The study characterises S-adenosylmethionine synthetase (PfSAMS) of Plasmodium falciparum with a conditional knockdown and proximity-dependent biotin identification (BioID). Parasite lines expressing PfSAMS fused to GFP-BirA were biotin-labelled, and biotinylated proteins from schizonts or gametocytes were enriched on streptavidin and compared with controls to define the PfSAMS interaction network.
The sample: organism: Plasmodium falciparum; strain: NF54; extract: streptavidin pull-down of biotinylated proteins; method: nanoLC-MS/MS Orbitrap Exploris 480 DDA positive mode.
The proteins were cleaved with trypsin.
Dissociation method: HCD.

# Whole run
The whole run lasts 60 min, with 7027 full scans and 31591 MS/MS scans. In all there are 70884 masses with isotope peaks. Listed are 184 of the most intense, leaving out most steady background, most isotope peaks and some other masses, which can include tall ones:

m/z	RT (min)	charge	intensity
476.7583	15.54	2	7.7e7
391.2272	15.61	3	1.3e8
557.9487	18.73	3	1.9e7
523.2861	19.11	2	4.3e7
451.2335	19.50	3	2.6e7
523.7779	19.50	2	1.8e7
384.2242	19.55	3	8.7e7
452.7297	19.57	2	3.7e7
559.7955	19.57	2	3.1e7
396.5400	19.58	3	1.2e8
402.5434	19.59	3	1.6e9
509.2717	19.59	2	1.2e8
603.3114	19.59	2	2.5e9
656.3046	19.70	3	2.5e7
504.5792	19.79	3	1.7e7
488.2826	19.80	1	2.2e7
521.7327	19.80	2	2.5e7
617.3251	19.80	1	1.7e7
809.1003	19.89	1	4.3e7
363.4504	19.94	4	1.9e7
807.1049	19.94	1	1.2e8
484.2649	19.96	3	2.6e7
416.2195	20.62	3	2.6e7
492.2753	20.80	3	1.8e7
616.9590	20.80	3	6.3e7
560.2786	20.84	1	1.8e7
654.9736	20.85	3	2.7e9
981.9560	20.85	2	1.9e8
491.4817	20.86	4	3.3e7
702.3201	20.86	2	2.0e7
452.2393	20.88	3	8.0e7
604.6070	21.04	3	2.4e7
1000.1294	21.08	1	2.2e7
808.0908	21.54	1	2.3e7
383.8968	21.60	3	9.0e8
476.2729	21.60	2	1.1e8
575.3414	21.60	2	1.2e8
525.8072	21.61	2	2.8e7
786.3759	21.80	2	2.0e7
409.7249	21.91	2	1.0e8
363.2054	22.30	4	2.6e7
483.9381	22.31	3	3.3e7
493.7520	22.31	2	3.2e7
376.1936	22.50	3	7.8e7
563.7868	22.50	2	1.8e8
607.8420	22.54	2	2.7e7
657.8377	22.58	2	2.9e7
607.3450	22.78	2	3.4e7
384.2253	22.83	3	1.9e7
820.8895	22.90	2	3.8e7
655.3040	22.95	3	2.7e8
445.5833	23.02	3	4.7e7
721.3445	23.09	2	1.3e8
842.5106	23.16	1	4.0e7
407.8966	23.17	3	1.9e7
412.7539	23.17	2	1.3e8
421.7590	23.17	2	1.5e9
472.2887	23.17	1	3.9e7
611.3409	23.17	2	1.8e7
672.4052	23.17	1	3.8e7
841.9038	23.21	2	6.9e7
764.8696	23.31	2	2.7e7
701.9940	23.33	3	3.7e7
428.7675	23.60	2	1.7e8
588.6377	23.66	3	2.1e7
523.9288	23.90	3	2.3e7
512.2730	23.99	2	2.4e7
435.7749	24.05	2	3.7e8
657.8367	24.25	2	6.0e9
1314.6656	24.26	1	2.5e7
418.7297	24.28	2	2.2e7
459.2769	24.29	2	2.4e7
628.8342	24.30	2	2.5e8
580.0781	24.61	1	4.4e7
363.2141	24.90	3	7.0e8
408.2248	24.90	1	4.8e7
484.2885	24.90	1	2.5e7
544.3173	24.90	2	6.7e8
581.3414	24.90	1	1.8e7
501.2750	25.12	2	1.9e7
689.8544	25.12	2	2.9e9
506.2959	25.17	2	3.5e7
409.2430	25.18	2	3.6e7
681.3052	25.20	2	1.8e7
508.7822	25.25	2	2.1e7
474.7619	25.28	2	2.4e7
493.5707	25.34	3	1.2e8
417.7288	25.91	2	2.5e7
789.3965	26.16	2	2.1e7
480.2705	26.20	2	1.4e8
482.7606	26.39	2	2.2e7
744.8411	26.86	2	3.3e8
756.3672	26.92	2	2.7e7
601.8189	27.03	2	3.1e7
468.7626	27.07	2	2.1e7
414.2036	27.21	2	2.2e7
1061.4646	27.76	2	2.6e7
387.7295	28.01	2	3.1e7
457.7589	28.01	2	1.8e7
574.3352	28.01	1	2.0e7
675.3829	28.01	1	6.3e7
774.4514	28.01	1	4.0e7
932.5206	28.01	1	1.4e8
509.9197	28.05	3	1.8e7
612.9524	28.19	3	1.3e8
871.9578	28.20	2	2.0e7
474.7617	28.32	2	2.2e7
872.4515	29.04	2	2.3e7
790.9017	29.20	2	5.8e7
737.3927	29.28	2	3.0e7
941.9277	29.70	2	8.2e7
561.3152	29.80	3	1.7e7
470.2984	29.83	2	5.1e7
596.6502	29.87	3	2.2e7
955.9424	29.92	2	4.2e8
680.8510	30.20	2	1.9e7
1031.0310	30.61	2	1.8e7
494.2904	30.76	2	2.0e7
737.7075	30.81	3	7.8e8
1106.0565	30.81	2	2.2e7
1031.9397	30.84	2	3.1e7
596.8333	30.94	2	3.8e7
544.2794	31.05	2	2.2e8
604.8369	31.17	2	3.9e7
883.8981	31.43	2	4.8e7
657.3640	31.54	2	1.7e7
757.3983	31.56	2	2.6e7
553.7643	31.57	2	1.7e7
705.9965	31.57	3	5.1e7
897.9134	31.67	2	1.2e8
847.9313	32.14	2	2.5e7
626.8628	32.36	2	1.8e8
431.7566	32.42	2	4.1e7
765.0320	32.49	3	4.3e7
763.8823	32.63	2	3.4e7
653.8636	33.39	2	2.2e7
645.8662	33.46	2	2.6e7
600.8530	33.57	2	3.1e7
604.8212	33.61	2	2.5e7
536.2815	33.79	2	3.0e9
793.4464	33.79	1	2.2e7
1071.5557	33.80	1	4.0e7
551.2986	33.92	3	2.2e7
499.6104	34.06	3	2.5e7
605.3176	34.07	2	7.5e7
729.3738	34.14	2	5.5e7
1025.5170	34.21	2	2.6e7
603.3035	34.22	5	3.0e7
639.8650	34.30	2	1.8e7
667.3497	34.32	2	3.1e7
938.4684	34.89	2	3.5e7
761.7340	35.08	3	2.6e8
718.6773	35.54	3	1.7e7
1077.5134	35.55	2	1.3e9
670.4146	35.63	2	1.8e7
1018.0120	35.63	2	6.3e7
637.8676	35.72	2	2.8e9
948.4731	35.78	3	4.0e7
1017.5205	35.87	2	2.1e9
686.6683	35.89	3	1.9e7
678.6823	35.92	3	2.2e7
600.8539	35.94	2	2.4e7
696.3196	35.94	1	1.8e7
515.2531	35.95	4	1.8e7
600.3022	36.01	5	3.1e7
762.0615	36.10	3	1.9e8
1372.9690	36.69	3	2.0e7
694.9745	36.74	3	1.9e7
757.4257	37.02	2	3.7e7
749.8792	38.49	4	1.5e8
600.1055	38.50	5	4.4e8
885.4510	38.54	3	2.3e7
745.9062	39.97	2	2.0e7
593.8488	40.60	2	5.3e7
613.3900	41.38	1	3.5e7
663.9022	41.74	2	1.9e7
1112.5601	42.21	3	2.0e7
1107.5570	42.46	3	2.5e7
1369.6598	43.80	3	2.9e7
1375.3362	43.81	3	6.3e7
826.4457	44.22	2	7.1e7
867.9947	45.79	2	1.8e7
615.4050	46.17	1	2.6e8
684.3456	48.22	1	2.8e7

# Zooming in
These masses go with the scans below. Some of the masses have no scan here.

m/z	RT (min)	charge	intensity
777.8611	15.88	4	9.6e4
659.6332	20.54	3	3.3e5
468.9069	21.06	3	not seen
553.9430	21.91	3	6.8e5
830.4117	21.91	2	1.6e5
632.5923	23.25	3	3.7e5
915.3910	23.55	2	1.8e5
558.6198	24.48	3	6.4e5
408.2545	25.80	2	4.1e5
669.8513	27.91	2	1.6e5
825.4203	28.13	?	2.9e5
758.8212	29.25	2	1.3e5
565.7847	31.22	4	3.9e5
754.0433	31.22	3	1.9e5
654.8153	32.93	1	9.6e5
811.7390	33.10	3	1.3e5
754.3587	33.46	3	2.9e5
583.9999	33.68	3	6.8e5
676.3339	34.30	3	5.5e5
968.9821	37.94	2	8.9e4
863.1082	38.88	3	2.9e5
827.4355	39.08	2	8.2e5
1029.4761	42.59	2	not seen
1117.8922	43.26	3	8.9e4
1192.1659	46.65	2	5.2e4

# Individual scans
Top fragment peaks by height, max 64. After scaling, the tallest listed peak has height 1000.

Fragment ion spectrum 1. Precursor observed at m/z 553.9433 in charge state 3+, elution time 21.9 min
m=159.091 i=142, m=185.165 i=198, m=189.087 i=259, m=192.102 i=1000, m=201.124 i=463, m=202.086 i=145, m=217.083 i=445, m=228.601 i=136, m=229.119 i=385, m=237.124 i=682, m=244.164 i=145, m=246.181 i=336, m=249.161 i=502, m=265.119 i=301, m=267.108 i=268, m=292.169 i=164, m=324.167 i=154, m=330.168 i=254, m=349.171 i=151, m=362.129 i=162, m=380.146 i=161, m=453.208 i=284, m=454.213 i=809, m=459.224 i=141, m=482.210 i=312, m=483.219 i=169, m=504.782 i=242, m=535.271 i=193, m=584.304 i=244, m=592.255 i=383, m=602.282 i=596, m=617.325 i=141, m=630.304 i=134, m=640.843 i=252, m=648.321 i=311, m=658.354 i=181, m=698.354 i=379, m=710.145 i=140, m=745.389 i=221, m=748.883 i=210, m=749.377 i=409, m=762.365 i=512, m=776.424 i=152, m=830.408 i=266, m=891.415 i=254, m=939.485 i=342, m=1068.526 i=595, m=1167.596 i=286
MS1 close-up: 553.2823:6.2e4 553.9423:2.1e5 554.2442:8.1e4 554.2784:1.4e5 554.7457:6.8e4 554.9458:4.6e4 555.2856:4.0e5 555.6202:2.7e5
Interpreted peaks: 246.181 is y2; 648.321 is y6; 776.424 is y7; 939.485 is y8; 1068.526 is y9; 1167.596 is y10; 584.304 is y10^2; 640.843 is y11^2; 698.354 is y12^2; 748.883 is y13^2; 265.119 is b2; 380.146 is b3; 630.304 is y6-H2O; 362.129 is b3-H2O; 237.124 is a2; 830.408 is p^2; 330.168 is internal-TDL
Best match: YTDLVEYKSEGEVK
Est. probability: 0.99

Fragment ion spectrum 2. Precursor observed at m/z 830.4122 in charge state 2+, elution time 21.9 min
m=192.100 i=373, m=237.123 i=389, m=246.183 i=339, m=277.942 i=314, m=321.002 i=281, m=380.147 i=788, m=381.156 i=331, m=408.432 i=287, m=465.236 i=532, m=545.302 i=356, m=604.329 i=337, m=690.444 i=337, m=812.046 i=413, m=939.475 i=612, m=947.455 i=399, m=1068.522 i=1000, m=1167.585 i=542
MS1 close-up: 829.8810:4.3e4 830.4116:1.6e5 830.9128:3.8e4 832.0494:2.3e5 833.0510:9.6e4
The same neutral mass as scan 1, at another charge and at about the same time. Recurring here: that scan's b3, y2, y8, y9 and y10.
Interpreted peaks: 246.183 is y2; 939.475 is y8; 1068.522 is y9; 1167.585 is y10; 380.147 is b3; 237.123 is a2
Best match: YTDLVEYKSEGEVK
Est. probability: 0.90

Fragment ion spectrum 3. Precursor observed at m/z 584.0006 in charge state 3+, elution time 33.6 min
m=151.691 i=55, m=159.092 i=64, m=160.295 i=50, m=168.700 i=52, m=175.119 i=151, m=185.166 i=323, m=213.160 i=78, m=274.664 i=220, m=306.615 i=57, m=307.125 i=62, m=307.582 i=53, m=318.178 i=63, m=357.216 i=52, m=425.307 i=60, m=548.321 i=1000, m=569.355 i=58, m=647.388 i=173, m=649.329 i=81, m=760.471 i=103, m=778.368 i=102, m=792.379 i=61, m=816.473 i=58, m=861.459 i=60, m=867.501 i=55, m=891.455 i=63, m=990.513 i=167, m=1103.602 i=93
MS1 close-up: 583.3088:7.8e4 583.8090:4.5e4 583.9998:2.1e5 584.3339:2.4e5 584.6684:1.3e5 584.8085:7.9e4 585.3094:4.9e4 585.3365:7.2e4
Interpreted peaks: 175.119 is y1; 548.321 is y4; 274.664 is y4^2; 647.388 is y5; 760.471 is y6; 213.160 is b2; 990.513 is b8; 1103.602 is b9; 185.166 is a2; 357.216 is internal-VKE
Best match: VIVKEYEEIVPYLR
Est. probability: 0.99

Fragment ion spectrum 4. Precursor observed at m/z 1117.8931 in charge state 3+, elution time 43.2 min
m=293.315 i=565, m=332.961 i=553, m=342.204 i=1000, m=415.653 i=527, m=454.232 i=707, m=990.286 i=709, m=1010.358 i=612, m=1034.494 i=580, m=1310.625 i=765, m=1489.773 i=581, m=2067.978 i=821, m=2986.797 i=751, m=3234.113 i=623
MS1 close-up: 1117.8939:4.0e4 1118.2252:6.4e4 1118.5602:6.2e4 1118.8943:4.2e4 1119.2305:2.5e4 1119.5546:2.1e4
Interpreted peaks: 1489.773 is y12; 2067.978 is y17; 1034.494 is y17^2; 1310.625 is y22^2; 342.204 is b3; 454.232 is internal-PENI
Best match: LIDIYNPENIVYGGWDINNMNLKDC[Carbamidomethyl]LVR
Est. probability: 0.60

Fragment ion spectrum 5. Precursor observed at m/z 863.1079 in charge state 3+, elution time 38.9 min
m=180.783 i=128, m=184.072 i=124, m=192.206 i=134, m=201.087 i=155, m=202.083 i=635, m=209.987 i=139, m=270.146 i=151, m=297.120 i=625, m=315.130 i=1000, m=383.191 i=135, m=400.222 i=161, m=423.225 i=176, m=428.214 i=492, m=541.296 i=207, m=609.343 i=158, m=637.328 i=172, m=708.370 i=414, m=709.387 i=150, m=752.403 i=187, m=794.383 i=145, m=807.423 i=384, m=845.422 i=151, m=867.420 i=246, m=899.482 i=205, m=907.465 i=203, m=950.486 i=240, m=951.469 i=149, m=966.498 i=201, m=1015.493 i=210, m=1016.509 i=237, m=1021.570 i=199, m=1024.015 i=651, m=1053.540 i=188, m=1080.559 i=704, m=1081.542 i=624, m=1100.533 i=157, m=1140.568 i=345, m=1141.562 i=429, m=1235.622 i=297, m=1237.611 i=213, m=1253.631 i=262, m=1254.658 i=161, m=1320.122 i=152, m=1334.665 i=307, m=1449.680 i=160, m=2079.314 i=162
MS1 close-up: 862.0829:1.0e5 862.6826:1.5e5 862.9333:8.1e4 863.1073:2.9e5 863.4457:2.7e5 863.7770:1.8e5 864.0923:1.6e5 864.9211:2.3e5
Interpreted peaks: 423.225 is y3; 752.403 is y6; 867.420 is y7; 966.498 is y8; 1053.540 is y9; 1140.568 is y10; 1253.631 is y11; 950.486 is y16^2; 1024.015 is y17^2; 1080.559 is y18^2; 1237.611 is y21^2; 201.087 is b2; 315.130 is b3; 428.214 is b4; 541.296 is b5; 1235.622 is b10; 1334.665 is b11; 1015.493 is y17-NH3^2; 297.120 is b3-H2O; 400.222 is a4; 184.072 is internal-SN-H2O; 202.083 is internal-SN; 1141.562 is y10+i
Best match: [Acetyl]-ASNILFEDRFVISSVDNSKFEK
Est. probability: 0.99

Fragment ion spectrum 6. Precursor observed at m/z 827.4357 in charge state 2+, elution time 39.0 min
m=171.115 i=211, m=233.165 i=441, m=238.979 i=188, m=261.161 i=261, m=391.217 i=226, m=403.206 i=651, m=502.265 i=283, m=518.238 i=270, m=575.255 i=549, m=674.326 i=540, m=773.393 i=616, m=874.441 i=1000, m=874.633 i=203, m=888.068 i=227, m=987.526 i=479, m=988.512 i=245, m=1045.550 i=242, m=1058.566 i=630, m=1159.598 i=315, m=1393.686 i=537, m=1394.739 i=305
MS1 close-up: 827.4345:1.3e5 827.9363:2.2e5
Interpreted peaks: 261.161 is b2; 1045.550 is b9; 1159.598 is b10; 1393.686 is b12; 233.165 is a2
Best match: LFKNSDIINNSFNK
Est. probability: 0.90

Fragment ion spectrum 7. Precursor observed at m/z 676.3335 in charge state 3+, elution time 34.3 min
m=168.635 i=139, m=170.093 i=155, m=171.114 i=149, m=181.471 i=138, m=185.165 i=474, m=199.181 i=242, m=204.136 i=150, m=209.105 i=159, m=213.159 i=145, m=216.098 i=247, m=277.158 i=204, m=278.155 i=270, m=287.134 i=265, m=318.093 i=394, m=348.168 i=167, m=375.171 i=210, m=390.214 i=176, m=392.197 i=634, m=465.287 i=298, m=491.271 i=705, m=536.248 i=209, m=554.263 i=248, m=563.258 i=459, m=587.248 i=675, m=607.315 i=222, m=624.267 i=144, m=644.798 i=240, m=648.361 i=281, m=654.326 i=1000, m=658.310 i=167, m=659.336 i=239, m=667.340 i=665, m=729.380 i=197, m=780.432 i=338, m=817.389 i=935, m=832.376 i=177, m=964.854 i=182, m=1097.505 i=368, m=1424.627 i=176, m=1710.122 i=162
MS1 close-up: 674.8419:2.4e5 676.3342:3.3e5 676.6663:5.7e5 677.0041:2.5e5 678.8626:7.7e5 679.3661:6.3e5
Interpreted peaks: 278.155 is y2; 392.197 is y3; 491.271 is y4; 654.326 is y5; 817.389 is y6; 554.263 is b4; 667.340 is b5; 780.432 is b6; 1097.505 is b9; 375.171 is y3-NH3; 536.248 is b4-H2O; 318.093 is internal-SDD
Best match: FDKYIISDDLYYVNMK
Est. probability: 0.99

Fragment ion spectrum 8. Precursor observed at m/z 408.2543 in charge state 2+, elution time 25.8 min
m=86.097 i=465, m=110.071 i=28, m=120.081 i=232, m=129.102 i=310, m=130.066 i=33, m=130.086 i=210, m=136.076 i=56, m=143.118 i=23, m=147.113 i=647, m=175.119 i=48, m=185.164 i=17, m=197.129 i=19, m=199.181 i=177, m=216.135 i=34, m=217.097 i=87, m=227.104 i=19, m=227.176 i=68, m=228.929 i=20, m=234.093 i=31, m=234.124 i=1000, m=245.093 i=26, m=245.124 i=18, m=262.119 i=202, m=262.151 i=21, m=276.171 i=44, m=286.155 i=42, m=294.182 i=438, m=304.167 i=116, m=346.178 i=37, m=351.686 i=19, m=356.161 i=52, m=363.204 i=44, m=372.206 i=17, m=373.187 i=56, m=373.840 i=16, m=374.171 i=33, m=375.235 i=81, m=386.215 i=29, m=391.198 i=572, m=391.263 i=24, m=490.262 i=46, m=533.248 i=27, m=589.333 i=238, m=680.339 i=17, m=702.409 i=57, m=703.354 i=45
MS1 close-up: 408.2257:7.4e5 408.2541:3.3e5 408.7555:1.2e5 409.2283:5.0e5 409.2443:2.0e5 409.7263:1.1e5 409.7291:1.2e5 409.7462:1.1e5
Interpreted peaks: 175.119 is y1; 262.151 is y2; 375.235 is y3; 490.262 is y4; 589.333 is y5; 702.409 is y6; 227.176 is b2; 245.124 is y2-NH3; 199.181 is a2; 86.097 is L/I immonium
Best match: IIVDLSR
Est. probability: 0.99

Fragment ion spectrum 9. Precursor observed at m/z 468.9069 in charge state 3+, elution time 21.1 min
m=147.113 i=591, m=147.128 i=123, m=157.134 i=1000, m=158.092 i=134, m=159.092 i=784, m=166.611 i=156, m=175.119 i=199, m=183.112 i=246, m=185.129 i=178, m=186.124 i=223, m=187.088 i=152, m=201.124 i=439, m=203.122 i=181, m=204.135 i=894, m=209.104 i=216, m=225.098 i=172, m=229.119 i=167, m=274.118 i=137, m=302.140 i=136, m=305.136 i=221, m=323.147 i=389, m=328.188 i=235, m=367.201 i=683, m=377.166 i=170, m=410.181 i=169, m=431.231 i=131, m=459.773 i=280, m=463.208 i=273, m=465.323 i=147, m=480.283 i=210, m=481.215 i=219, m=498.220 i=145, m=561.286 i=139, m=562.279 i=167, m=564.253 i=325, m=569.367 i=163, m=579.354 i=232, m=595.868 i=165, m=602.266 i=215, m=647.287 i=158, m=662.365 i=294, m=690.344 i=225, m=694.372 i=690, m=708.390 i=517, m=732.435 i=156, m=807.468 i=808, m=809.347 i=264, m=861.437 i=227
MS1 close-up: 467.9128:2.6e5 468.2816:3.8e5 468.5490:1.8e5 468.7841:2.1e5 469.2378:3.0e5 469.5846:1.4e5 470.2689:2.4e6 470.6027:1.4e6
Interpreted peaks: no ion series assigned
Best match: no confident match

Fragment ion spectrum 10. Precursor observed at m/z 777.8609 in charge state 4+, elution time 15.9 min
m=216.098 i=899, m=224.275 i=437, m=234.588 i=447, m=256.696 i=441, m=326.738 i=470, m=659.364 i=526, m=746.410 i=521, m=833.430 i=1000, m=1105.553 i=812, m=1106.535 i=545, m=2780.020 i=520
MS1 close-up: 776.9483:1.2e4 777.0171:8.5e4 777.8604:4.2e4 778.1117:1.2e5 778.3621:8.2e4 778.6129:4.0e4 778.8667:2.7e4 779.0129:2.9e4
Interpreted peaks: 659.364 is y6; 746.410 is y7; 833.430 is y8; 1105.553 is y11; 216.098 is b2
Best match: TNEANKANETNETNETIENSASSPTEGKK
Est. probability: 0.60

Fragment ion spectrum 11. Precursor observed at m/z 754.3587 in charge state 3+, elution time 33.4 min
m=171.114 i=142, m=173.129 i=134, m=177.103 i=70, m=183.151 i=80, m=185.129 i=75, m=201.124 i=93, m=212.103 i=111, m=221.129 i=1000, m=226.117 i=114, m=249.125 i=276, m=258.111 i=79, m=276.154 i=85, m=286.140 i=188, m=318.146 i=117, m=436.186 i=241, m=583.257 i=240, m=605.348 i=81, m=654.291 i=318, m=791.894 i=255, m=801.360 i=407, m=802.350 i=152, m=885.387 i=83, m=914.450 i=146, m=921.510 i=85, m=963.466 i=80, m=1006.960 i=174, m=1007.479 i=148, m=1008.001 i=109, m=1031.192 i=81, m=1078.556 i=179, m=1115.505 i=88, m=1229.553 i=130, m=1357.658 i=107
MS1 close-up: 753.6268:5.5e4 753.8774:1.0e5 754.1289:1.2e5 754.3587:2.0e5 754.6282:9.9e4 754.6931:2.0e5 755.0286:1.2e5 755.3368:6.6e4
Interpreted peaks: 276.154 is y2; 436.186 is y3; 583.257 is y4; 654.291 is y5; 801.360 is y6; 914.450 is y7; 1115.505 is y9; 1229.553 is y10; 1357.658 is y11; 791.894 is y13^2; 963.466 is y16^2; 1006.960 is y17^2; 249.125 is b2; 318.146 is b3-H2O; 221.129 is a2; 173.129 is internal-SL-CO; 201.124 is internal-SL; 226.117 is internal-PQ
Best match: TFSLDDPQKNSNIFAFC[Carbamidomethyl]EK
Est. probability: 0.99

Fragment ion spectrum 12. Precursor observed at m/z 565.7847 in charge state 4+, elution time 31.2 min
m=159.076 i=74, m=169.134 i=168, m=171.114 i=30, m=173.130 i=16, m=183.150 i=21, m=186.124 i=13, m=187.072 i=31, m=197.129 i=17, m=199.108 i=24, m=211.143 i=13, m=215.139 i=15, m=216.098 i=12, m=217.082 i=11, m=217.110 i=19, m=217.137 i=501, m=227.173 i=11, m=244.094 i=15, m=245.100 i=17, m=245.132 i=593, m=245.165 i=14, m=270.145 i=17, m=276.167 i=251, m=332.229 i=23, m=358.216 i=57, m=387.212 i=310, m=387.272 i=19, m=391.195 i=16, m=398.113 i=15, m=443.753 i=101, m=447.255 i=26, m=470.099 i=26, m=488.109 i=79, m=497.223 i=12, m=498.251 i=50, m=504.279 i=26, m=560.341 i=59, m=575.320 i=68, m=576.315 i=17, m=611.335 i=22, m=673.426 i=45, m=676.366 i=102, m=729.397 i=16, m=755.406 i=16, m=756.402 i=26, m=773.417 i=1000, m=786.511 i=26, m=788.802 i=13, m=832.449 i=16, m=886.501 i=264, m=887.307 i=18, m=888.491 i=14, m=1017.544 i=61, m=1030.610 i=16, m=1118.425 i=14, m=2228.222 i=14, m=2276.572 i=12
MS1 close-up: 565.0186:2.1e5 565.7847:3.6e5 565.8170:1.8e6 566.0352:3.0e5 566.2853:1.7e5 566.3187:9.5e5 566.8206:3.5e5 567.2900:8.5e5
Interpreted peaks: 332.229 is y3; 447.255 is y4; 560.341 is y5; 673.426 is y6; 786.511 is y7; 187.072 is b2; 1118.425 is b10; 159.076 is a2
Best match: DATNEHAYESLNELILDGKK
Est. probability: 0.90
Likely also present: IMLPTAIDTR, 2+, precursor 565.82. Ions: 245.132 is b2; 276.167 is y2; 358.216 is b3; 391.195 is y3; 504.279 is y4; 575.320 is y5; 676.366 is y6; 773.417 is y7; 886.501 is y8; 1017.544 is y9

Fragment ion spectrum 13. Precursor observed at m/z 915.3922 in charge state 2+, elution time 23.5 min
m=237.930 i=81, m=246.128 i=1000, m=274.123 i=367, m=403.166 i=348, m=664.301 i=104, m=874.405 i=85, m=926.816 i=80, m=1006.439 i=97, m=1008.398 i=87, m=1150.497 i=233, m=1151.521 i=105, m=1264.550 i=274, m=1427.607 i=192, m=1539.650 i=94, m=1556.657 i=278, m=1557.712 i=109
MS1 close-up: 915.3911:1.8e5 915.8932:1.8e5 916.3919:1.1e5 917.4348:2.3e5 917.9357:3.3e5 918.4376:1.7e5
Interpreted peaks: 664.301 is y5; 1006.439 is y8; 1150.497 is y10; 1264.550 is y11; 1427.607 is y12; 1556.657 is y13; 274.123 is b2; 403.166 is b3; 874.405 is y7-H2O; 1539.650 is y13-NH3; 246.128 is a2
Best match: C[Carbamidomethyl]IEYNGSNDLC[Carbamidomethyl]EVEK
Est. probability: 0.90

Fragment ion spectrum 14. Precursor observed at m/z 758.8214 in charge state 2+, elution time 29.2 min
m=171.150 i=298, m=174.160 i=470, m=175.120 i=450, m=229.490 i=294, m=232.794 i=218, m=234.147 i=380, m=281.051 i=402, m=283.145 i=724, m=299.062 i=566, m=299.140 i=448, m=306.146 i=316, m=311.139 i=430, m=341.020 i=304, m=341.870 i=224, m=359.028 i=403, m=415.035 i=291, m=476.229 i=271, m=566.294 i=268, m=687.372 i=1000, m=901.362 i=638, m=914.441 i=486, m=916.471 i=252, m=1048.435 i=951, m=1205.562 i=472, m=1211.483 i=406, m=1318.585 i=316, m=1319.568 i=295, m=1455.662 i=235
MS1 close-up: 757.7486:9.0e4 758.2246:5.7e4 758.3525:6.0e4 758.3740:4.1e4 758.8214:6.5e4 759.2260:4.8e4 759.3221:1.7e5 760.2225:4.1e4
Interpreted peaks: 234.147 is y2; 901.362 is y7; 1048.435 is y8; 1211.483 is y9; 306.146 is b3
Best match: AAYYFEMDEYSK
Est. probability: 0.90

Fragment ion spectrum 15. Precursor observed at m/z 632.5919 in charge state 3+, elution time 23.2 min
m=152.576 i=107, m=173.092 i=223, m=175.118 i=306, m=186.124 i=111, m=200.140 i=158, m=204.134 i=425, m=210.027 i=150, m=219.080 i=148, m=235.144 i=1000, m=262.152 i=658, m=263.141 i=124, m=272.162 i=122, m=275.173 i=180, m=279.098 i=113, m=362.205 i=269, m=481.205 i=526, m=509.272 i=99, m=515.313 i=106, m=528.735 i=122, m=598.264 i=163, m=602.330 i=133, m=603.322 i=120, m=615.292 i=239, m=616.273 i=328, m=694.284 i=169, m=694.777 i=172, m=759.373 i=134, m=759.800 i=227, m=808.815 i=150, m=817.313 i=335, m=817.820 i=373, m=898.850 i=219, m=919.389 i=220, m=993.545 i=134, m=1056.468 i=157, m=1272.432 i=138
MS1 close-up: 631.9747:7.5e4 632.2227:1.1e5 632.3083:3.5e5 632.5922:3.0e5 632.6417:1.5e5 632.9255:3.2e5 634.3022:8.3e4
Interpreted peaks: 204.134 is y2; 275.173 is y3; 362.205 is y4; 509.272 is y5; 759.373 is y7; 919.389 is y8; 1056.468 is y9; 528.735 is y9^2; 694.284 is y12^2; 759.800 is y13^2; 817.313 is y14^2; 898.850 is y15^2; 263.141 is b2; 186.124 is y2-H2O; 173.092 is y4-NH3^2; 808.815 is y14-NH3^2; 235.144 is a2; 219.080 is internal-MS; 279.098 is internal-YD; 817.820 is y14^2+i
Best match: VYDMSEDHC[Carbamidomethyl]SYFSAGK
Est. probability: 0.99

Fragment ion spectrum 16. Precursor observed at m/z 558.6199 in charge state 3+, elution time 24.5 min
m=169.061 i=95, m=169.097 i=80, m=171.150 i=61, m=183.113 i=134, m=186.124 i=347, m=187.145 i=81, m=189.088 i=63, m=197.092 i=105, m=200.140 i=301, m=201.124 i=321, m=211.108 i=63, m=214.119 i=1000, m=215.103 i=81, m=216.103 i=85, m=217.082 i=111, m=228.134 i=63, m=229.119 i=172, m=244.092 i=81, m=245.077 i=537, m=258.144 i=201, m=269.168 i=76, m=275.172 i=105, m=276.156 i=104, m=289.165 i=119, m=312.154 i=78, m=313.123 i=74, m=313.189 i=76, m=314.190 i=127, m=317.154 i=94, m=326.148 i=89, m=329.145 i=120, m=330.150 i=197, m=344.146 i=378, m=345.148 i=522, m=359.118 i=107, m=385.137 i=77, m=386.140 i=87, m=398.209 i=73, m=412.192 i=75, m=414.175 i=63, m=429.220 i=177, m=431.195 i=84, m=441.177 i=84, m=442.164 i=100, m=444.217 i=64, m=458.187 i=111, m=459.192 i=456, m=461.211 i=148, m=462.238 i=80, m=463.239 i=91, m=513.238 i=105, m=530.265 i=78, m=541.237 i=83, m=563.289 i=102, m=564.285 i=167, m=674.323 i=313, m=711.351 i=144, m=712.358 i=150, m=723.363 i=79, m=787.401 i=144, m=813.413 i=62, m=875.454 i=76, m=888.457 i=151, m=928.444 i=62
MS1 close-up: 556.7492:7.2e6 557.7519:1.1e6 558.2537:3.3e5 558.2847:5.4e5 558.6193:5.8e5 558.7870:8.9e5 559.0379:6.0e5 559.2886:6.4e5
Interpreted peaks: 275.172 is y2; 875.454 is y7; 723.363 is y12^2; 228.134 is b2; 258.144 is y2-NH3; 429.220 is y7-H2O^2; 211.108 is b2-NH3; 200.140 is a2
Best match: NLNEDLVDKEIDQK via the M+1 peak
Est. probability: 0.40

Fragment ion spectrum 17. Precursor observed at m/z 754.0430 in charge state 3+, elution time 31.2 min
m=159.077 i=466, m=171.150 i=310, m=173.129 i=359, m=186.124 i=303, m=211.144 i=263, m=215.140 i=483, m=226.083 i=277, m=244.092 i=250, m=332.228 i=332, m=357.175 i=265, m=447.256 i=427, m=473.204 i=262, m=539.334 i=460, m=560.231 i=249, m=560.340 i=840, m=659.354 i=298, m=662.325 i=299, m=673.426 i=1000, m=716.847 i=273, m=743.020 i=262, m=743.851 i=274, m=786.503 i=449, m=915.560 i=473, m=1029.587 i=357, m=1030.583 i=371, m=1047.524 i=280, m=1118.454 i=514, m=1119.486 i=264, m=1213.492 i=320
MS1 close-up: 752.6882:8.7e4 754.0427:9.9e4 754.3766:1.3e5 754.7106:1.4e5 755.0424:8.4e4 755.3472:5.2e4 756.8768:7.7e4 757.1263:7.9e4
Same neutral mass as scan 12, in a different charge state and at about the same time. Recurring here: that scan's y3, y4, y5, y6 and y7.
Interpreted peaks: 332.228 is y3; 447.256 is y4; 560.340 is y5; 673.426 is y6; 786.503 is y7; 915.560 is y8; 1029.587 is y9; 1118.454 is b10; 1213.492 is b11-H2O; 159.077 is a2; 186.124 is internal-GK; 226.083 is internal-NE-H2O; 244.092 is internal-NE; 357.175 is internal-LNE; 1030.583 is y9+i
Best match: DATNEHAYESLNELILDGKK
Est. probability: 0.90

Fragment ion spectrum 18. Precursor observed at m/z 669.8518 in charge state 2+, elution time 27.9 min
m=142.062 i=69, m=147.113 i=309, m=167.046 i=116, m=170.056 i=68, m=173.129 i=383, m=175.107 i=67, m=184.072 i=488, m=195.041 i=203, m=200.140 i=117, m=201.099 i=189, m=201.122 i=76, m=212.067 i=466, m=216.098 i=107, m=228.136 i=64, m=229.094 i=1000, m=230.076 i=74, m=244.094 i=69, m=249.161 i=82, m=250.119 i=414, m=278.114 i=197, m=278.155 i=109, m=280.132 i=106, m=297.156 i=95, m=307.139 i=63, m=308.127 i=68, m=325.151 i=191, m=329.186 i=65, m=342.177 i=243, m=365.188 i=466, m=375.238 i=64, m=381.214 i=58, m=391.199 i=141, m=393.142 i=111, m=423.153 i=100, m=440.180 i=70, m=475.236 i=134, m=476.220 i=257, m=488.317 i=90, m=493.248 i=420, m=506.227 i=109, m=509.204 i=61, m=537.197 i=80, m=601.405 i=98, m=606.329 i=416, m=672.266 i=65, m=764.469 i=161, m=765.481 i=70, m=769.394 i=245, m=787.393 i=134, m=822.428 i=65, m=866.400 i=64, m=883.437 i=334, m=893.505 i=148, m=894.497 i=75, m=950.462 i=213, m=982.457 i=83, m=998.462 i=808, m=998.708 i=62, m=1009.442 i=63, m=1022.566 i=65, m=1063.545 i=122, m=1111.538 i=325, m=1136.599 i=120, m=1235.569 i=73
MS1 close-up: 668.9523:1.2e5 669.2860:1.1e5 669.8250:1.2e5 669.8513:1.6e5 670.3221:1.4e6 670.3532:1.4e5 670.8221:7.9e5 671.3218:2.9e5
Interpreted peaks: 375.238 is y3; 488.317 is y4; 601.405 is y5; 764.469 is y6; 893.505 is y7; 1022.566 is y8; 1136.599 is y9; 175.107 is a2
Best match: TTNEEYIILSR
Est. probability: 0.90
Likely also present: NNLDNYIQSMK, 2+, precursor 670.32. Ions: 147.113 is y1; 229.094 is b2; 278.155 is y2; 342.177 is b3; 365.188 is y3; 493.248 is y4; 606.329 is y5; 769.394 is y6; 883.437 is y7; 998.462 is y8

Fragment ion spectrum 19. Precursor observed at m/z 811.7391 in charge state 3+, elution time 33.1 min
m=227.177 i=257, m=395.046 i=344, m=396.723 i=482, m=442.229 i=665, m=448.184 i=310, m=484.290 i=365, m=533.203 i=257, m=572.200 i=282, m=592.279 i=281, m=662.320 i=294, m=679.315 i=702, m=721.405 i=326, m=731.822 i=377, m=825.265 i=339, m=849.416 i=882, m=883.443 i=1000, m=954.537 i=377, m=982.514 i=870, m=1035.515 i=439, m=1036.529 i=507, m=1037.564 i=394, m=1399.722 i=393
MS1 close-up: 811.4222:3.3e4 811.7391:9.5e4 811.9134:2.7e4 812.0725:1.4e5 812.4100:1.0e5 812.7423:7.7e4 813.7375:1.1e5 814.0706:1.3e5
Interpreted peaks: 592.279 is y5; 679.315 is y6; 849.416 is y8; 484.290 is b4; 883.443 is b8; 442.229 is b8^2; 982.514 is b9
Best match: RLVDAPC[Carbamidomethyl]AVVSTEWGLSGQMEK
Est. probability: 0.90

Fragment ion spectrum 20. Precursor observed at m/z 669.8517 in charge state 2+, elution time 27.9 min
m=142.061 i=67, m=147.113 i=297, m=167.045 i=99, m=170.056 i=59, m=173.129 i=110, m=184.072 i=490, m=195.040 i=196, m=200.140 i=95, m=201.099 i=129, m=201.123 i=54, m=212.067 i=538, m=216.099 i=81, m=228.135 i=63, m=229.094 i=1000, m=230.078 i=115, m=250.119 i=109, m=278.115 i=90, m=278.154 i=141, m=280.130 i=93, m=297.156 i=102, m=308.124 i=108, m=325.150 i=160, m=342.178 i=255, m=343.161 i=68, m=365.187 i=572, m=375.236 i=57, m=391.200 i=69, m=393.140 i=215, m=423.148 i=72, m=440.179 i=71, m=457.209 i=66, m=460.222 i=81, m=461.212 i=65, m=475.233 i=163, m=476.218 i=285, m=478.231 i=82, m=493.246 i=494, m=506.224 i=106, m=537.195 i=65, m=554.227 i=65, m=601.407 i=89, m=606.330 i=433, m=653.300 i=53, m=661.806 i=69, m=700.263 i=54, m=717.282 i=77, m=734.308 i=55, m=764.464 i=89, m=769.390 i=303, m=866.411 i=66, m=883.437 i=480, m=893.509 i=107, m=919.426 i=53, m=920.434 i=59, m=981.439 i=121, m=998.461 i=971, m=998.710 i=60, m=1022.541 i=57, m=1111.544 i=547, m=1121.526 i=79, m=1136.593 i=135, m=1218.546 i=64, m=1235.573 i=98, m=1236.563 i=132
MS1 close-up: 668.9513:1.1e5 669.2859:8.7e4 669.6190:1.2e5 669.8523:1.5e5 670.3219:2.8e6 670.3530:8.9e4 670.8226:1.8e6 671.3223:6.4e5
The same precursor as scan 18 and at about the same time. Shared peaks include that scan's y3, y5, y6, y7 and y9.
Interpreted peaks: 375.236 is y3; 601.407 is y5; 764.464 is y6; 893.509 is y7; 1022.541 is y8; 1136.593 is y9
Best match: TTNEEYIILSR
Est. probability: 0.90
Likely also present: NNLDNYIQSMK, 2+, precursor 670.32. Ions: 147.113 is y1; 229.094 is b2; 278.154 is y2; 342.178 is b3; 365.187 is y3; 493.246 is y4; 606.330 is y5; 734.308 is b6; 769.390 is y6; 883.437 is y7; 998.461 is y8; 1111.544 is y9

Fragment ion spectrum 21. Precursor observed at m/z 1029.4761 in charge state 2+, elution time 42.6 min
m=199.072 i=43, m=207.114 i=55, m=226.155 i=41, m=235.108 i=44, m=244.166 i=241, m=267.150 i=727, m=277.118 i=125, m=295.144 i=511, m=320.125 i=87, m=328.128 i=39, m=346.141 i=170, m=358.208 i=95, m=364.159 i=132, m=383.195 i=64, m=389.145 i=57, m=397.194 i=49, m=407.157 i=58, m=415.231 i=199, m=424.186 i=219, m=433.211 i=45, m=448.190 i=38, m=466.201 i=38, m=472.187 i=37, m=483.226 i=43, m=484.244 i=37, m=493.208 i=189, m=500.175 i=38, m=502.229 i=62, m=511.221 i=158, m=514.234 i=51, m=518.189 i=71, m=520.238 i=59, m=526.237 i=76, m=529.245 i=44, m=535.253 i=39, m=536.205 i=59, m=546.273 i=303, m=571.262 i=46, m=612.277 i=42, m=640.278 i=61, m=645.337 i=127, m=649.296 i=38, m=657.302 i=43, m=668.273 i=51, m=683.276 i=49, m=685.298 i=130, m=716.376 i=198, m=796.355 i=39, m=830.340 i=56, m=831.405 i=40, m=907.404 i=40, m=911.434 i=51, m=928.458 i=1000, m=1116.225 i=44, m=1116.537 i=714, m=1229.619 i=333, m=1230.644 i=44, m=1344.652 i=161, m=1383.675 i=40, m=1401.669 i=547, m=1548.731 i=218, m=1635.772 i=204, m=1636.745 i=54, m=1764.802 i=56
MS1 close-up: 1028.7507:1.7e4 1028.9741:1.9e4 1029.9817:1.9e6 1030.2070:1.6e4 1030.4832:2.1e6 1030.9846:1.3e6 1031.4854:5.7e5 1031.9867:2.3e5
Interpreted peaks: no ion series assigned
Best match: no confident match

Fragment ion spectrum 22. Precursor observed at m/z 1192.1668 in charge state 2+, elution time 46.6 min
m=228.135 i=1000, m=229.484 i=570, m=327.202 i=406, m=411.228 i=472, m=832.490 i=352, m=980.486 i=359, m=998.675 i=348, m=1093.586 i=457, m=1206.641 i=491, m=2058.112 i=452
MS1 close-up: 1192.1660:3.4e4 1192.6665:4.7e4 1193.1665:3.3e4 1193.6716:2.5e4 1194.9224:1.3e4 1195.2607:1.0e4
Interpreted peaks: 980.486 is y8; 1093.586 is y9; 1206.641 is y10; 228.135 is b2; 327.202 is b3
Best match: VQVPALEVNNIILFESDEIIK
Est. probability: 0.90

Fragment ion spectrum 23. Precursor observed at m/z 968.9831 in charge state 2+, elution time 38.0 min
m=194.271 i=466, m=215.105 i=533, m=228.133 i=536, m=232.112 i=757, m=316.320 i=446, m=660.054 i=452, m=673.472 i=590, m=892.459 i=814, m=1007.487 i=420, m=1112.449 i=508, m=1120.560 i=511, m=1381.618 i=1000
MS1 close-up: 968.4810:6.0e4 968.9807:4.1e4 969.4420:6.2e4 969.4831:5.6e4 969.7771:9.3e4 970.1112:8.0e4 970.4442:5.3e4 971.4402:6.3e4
Interpreted peaks: 892.459 is y7; 1007.487 is y8; 1120.560 is y9; 228.133 is b2
Best match: NIC[Carbamidomethyl]NITTLDEEMVKTR
Est. probability: 0.90

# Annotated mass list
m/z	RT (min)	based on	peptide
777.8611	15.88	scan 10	TNEANKANETNETNETIENSASSPTEGKK (uncertain)
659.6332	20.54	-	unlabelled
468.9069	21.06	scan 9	unlabelled
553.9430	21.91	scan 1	YTDLVEYKSEGEVK
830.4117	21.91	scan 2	YTDLVEYKSEGEVK
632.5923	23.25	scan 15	VYDMSEDHC[Carbamidomethyl]SYFSAGK
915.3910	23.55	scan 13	C[Carbamidomethyl]IEYNGSNDLC[Carbamidomethyl]EVEK
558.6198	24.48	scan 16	NLNEDLVDKEIDQK via the M+1 peak (only a guess)
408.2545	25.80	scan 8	IIVDLSR
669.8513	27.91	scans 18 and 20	TTNEEYIILSR
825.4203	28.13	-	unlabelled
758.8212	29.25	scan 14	AAYYFEMDEYSK
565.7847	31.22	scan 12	DATNEHAYESLNELILDGKK
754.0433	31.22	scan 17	DATNEHAYESLNELILDGKK
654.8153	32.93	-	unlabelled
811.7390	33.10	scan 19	RLVDAPC[Carbamidomethyl]AVVSTEWGLSGQMEK
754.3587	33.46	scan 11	TFSLDDPQKNSNIFAFC[Carbamidomethyl]EK
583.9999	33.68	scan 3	VIVKEYEEIVPYLR
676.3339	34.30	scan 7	FDKYIISDDLYYVNMK
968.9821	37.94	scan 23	NIC[Carbamidomethyl]NITTLDEEMVKTR
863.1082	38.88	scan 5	[Acetyl]-ASNILFEDRFVISSVDNSKFEK
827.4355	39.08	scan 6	LFKNSDIINNSFNK
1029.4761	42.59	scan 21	unlabelled
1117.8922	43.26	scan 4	LIDIYNPENIVYGGWDINNMNLKDC[Carbamidomethyl]LVR (uncertain)
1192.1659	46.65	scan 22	VQVPALEVNNIILFESDEIIK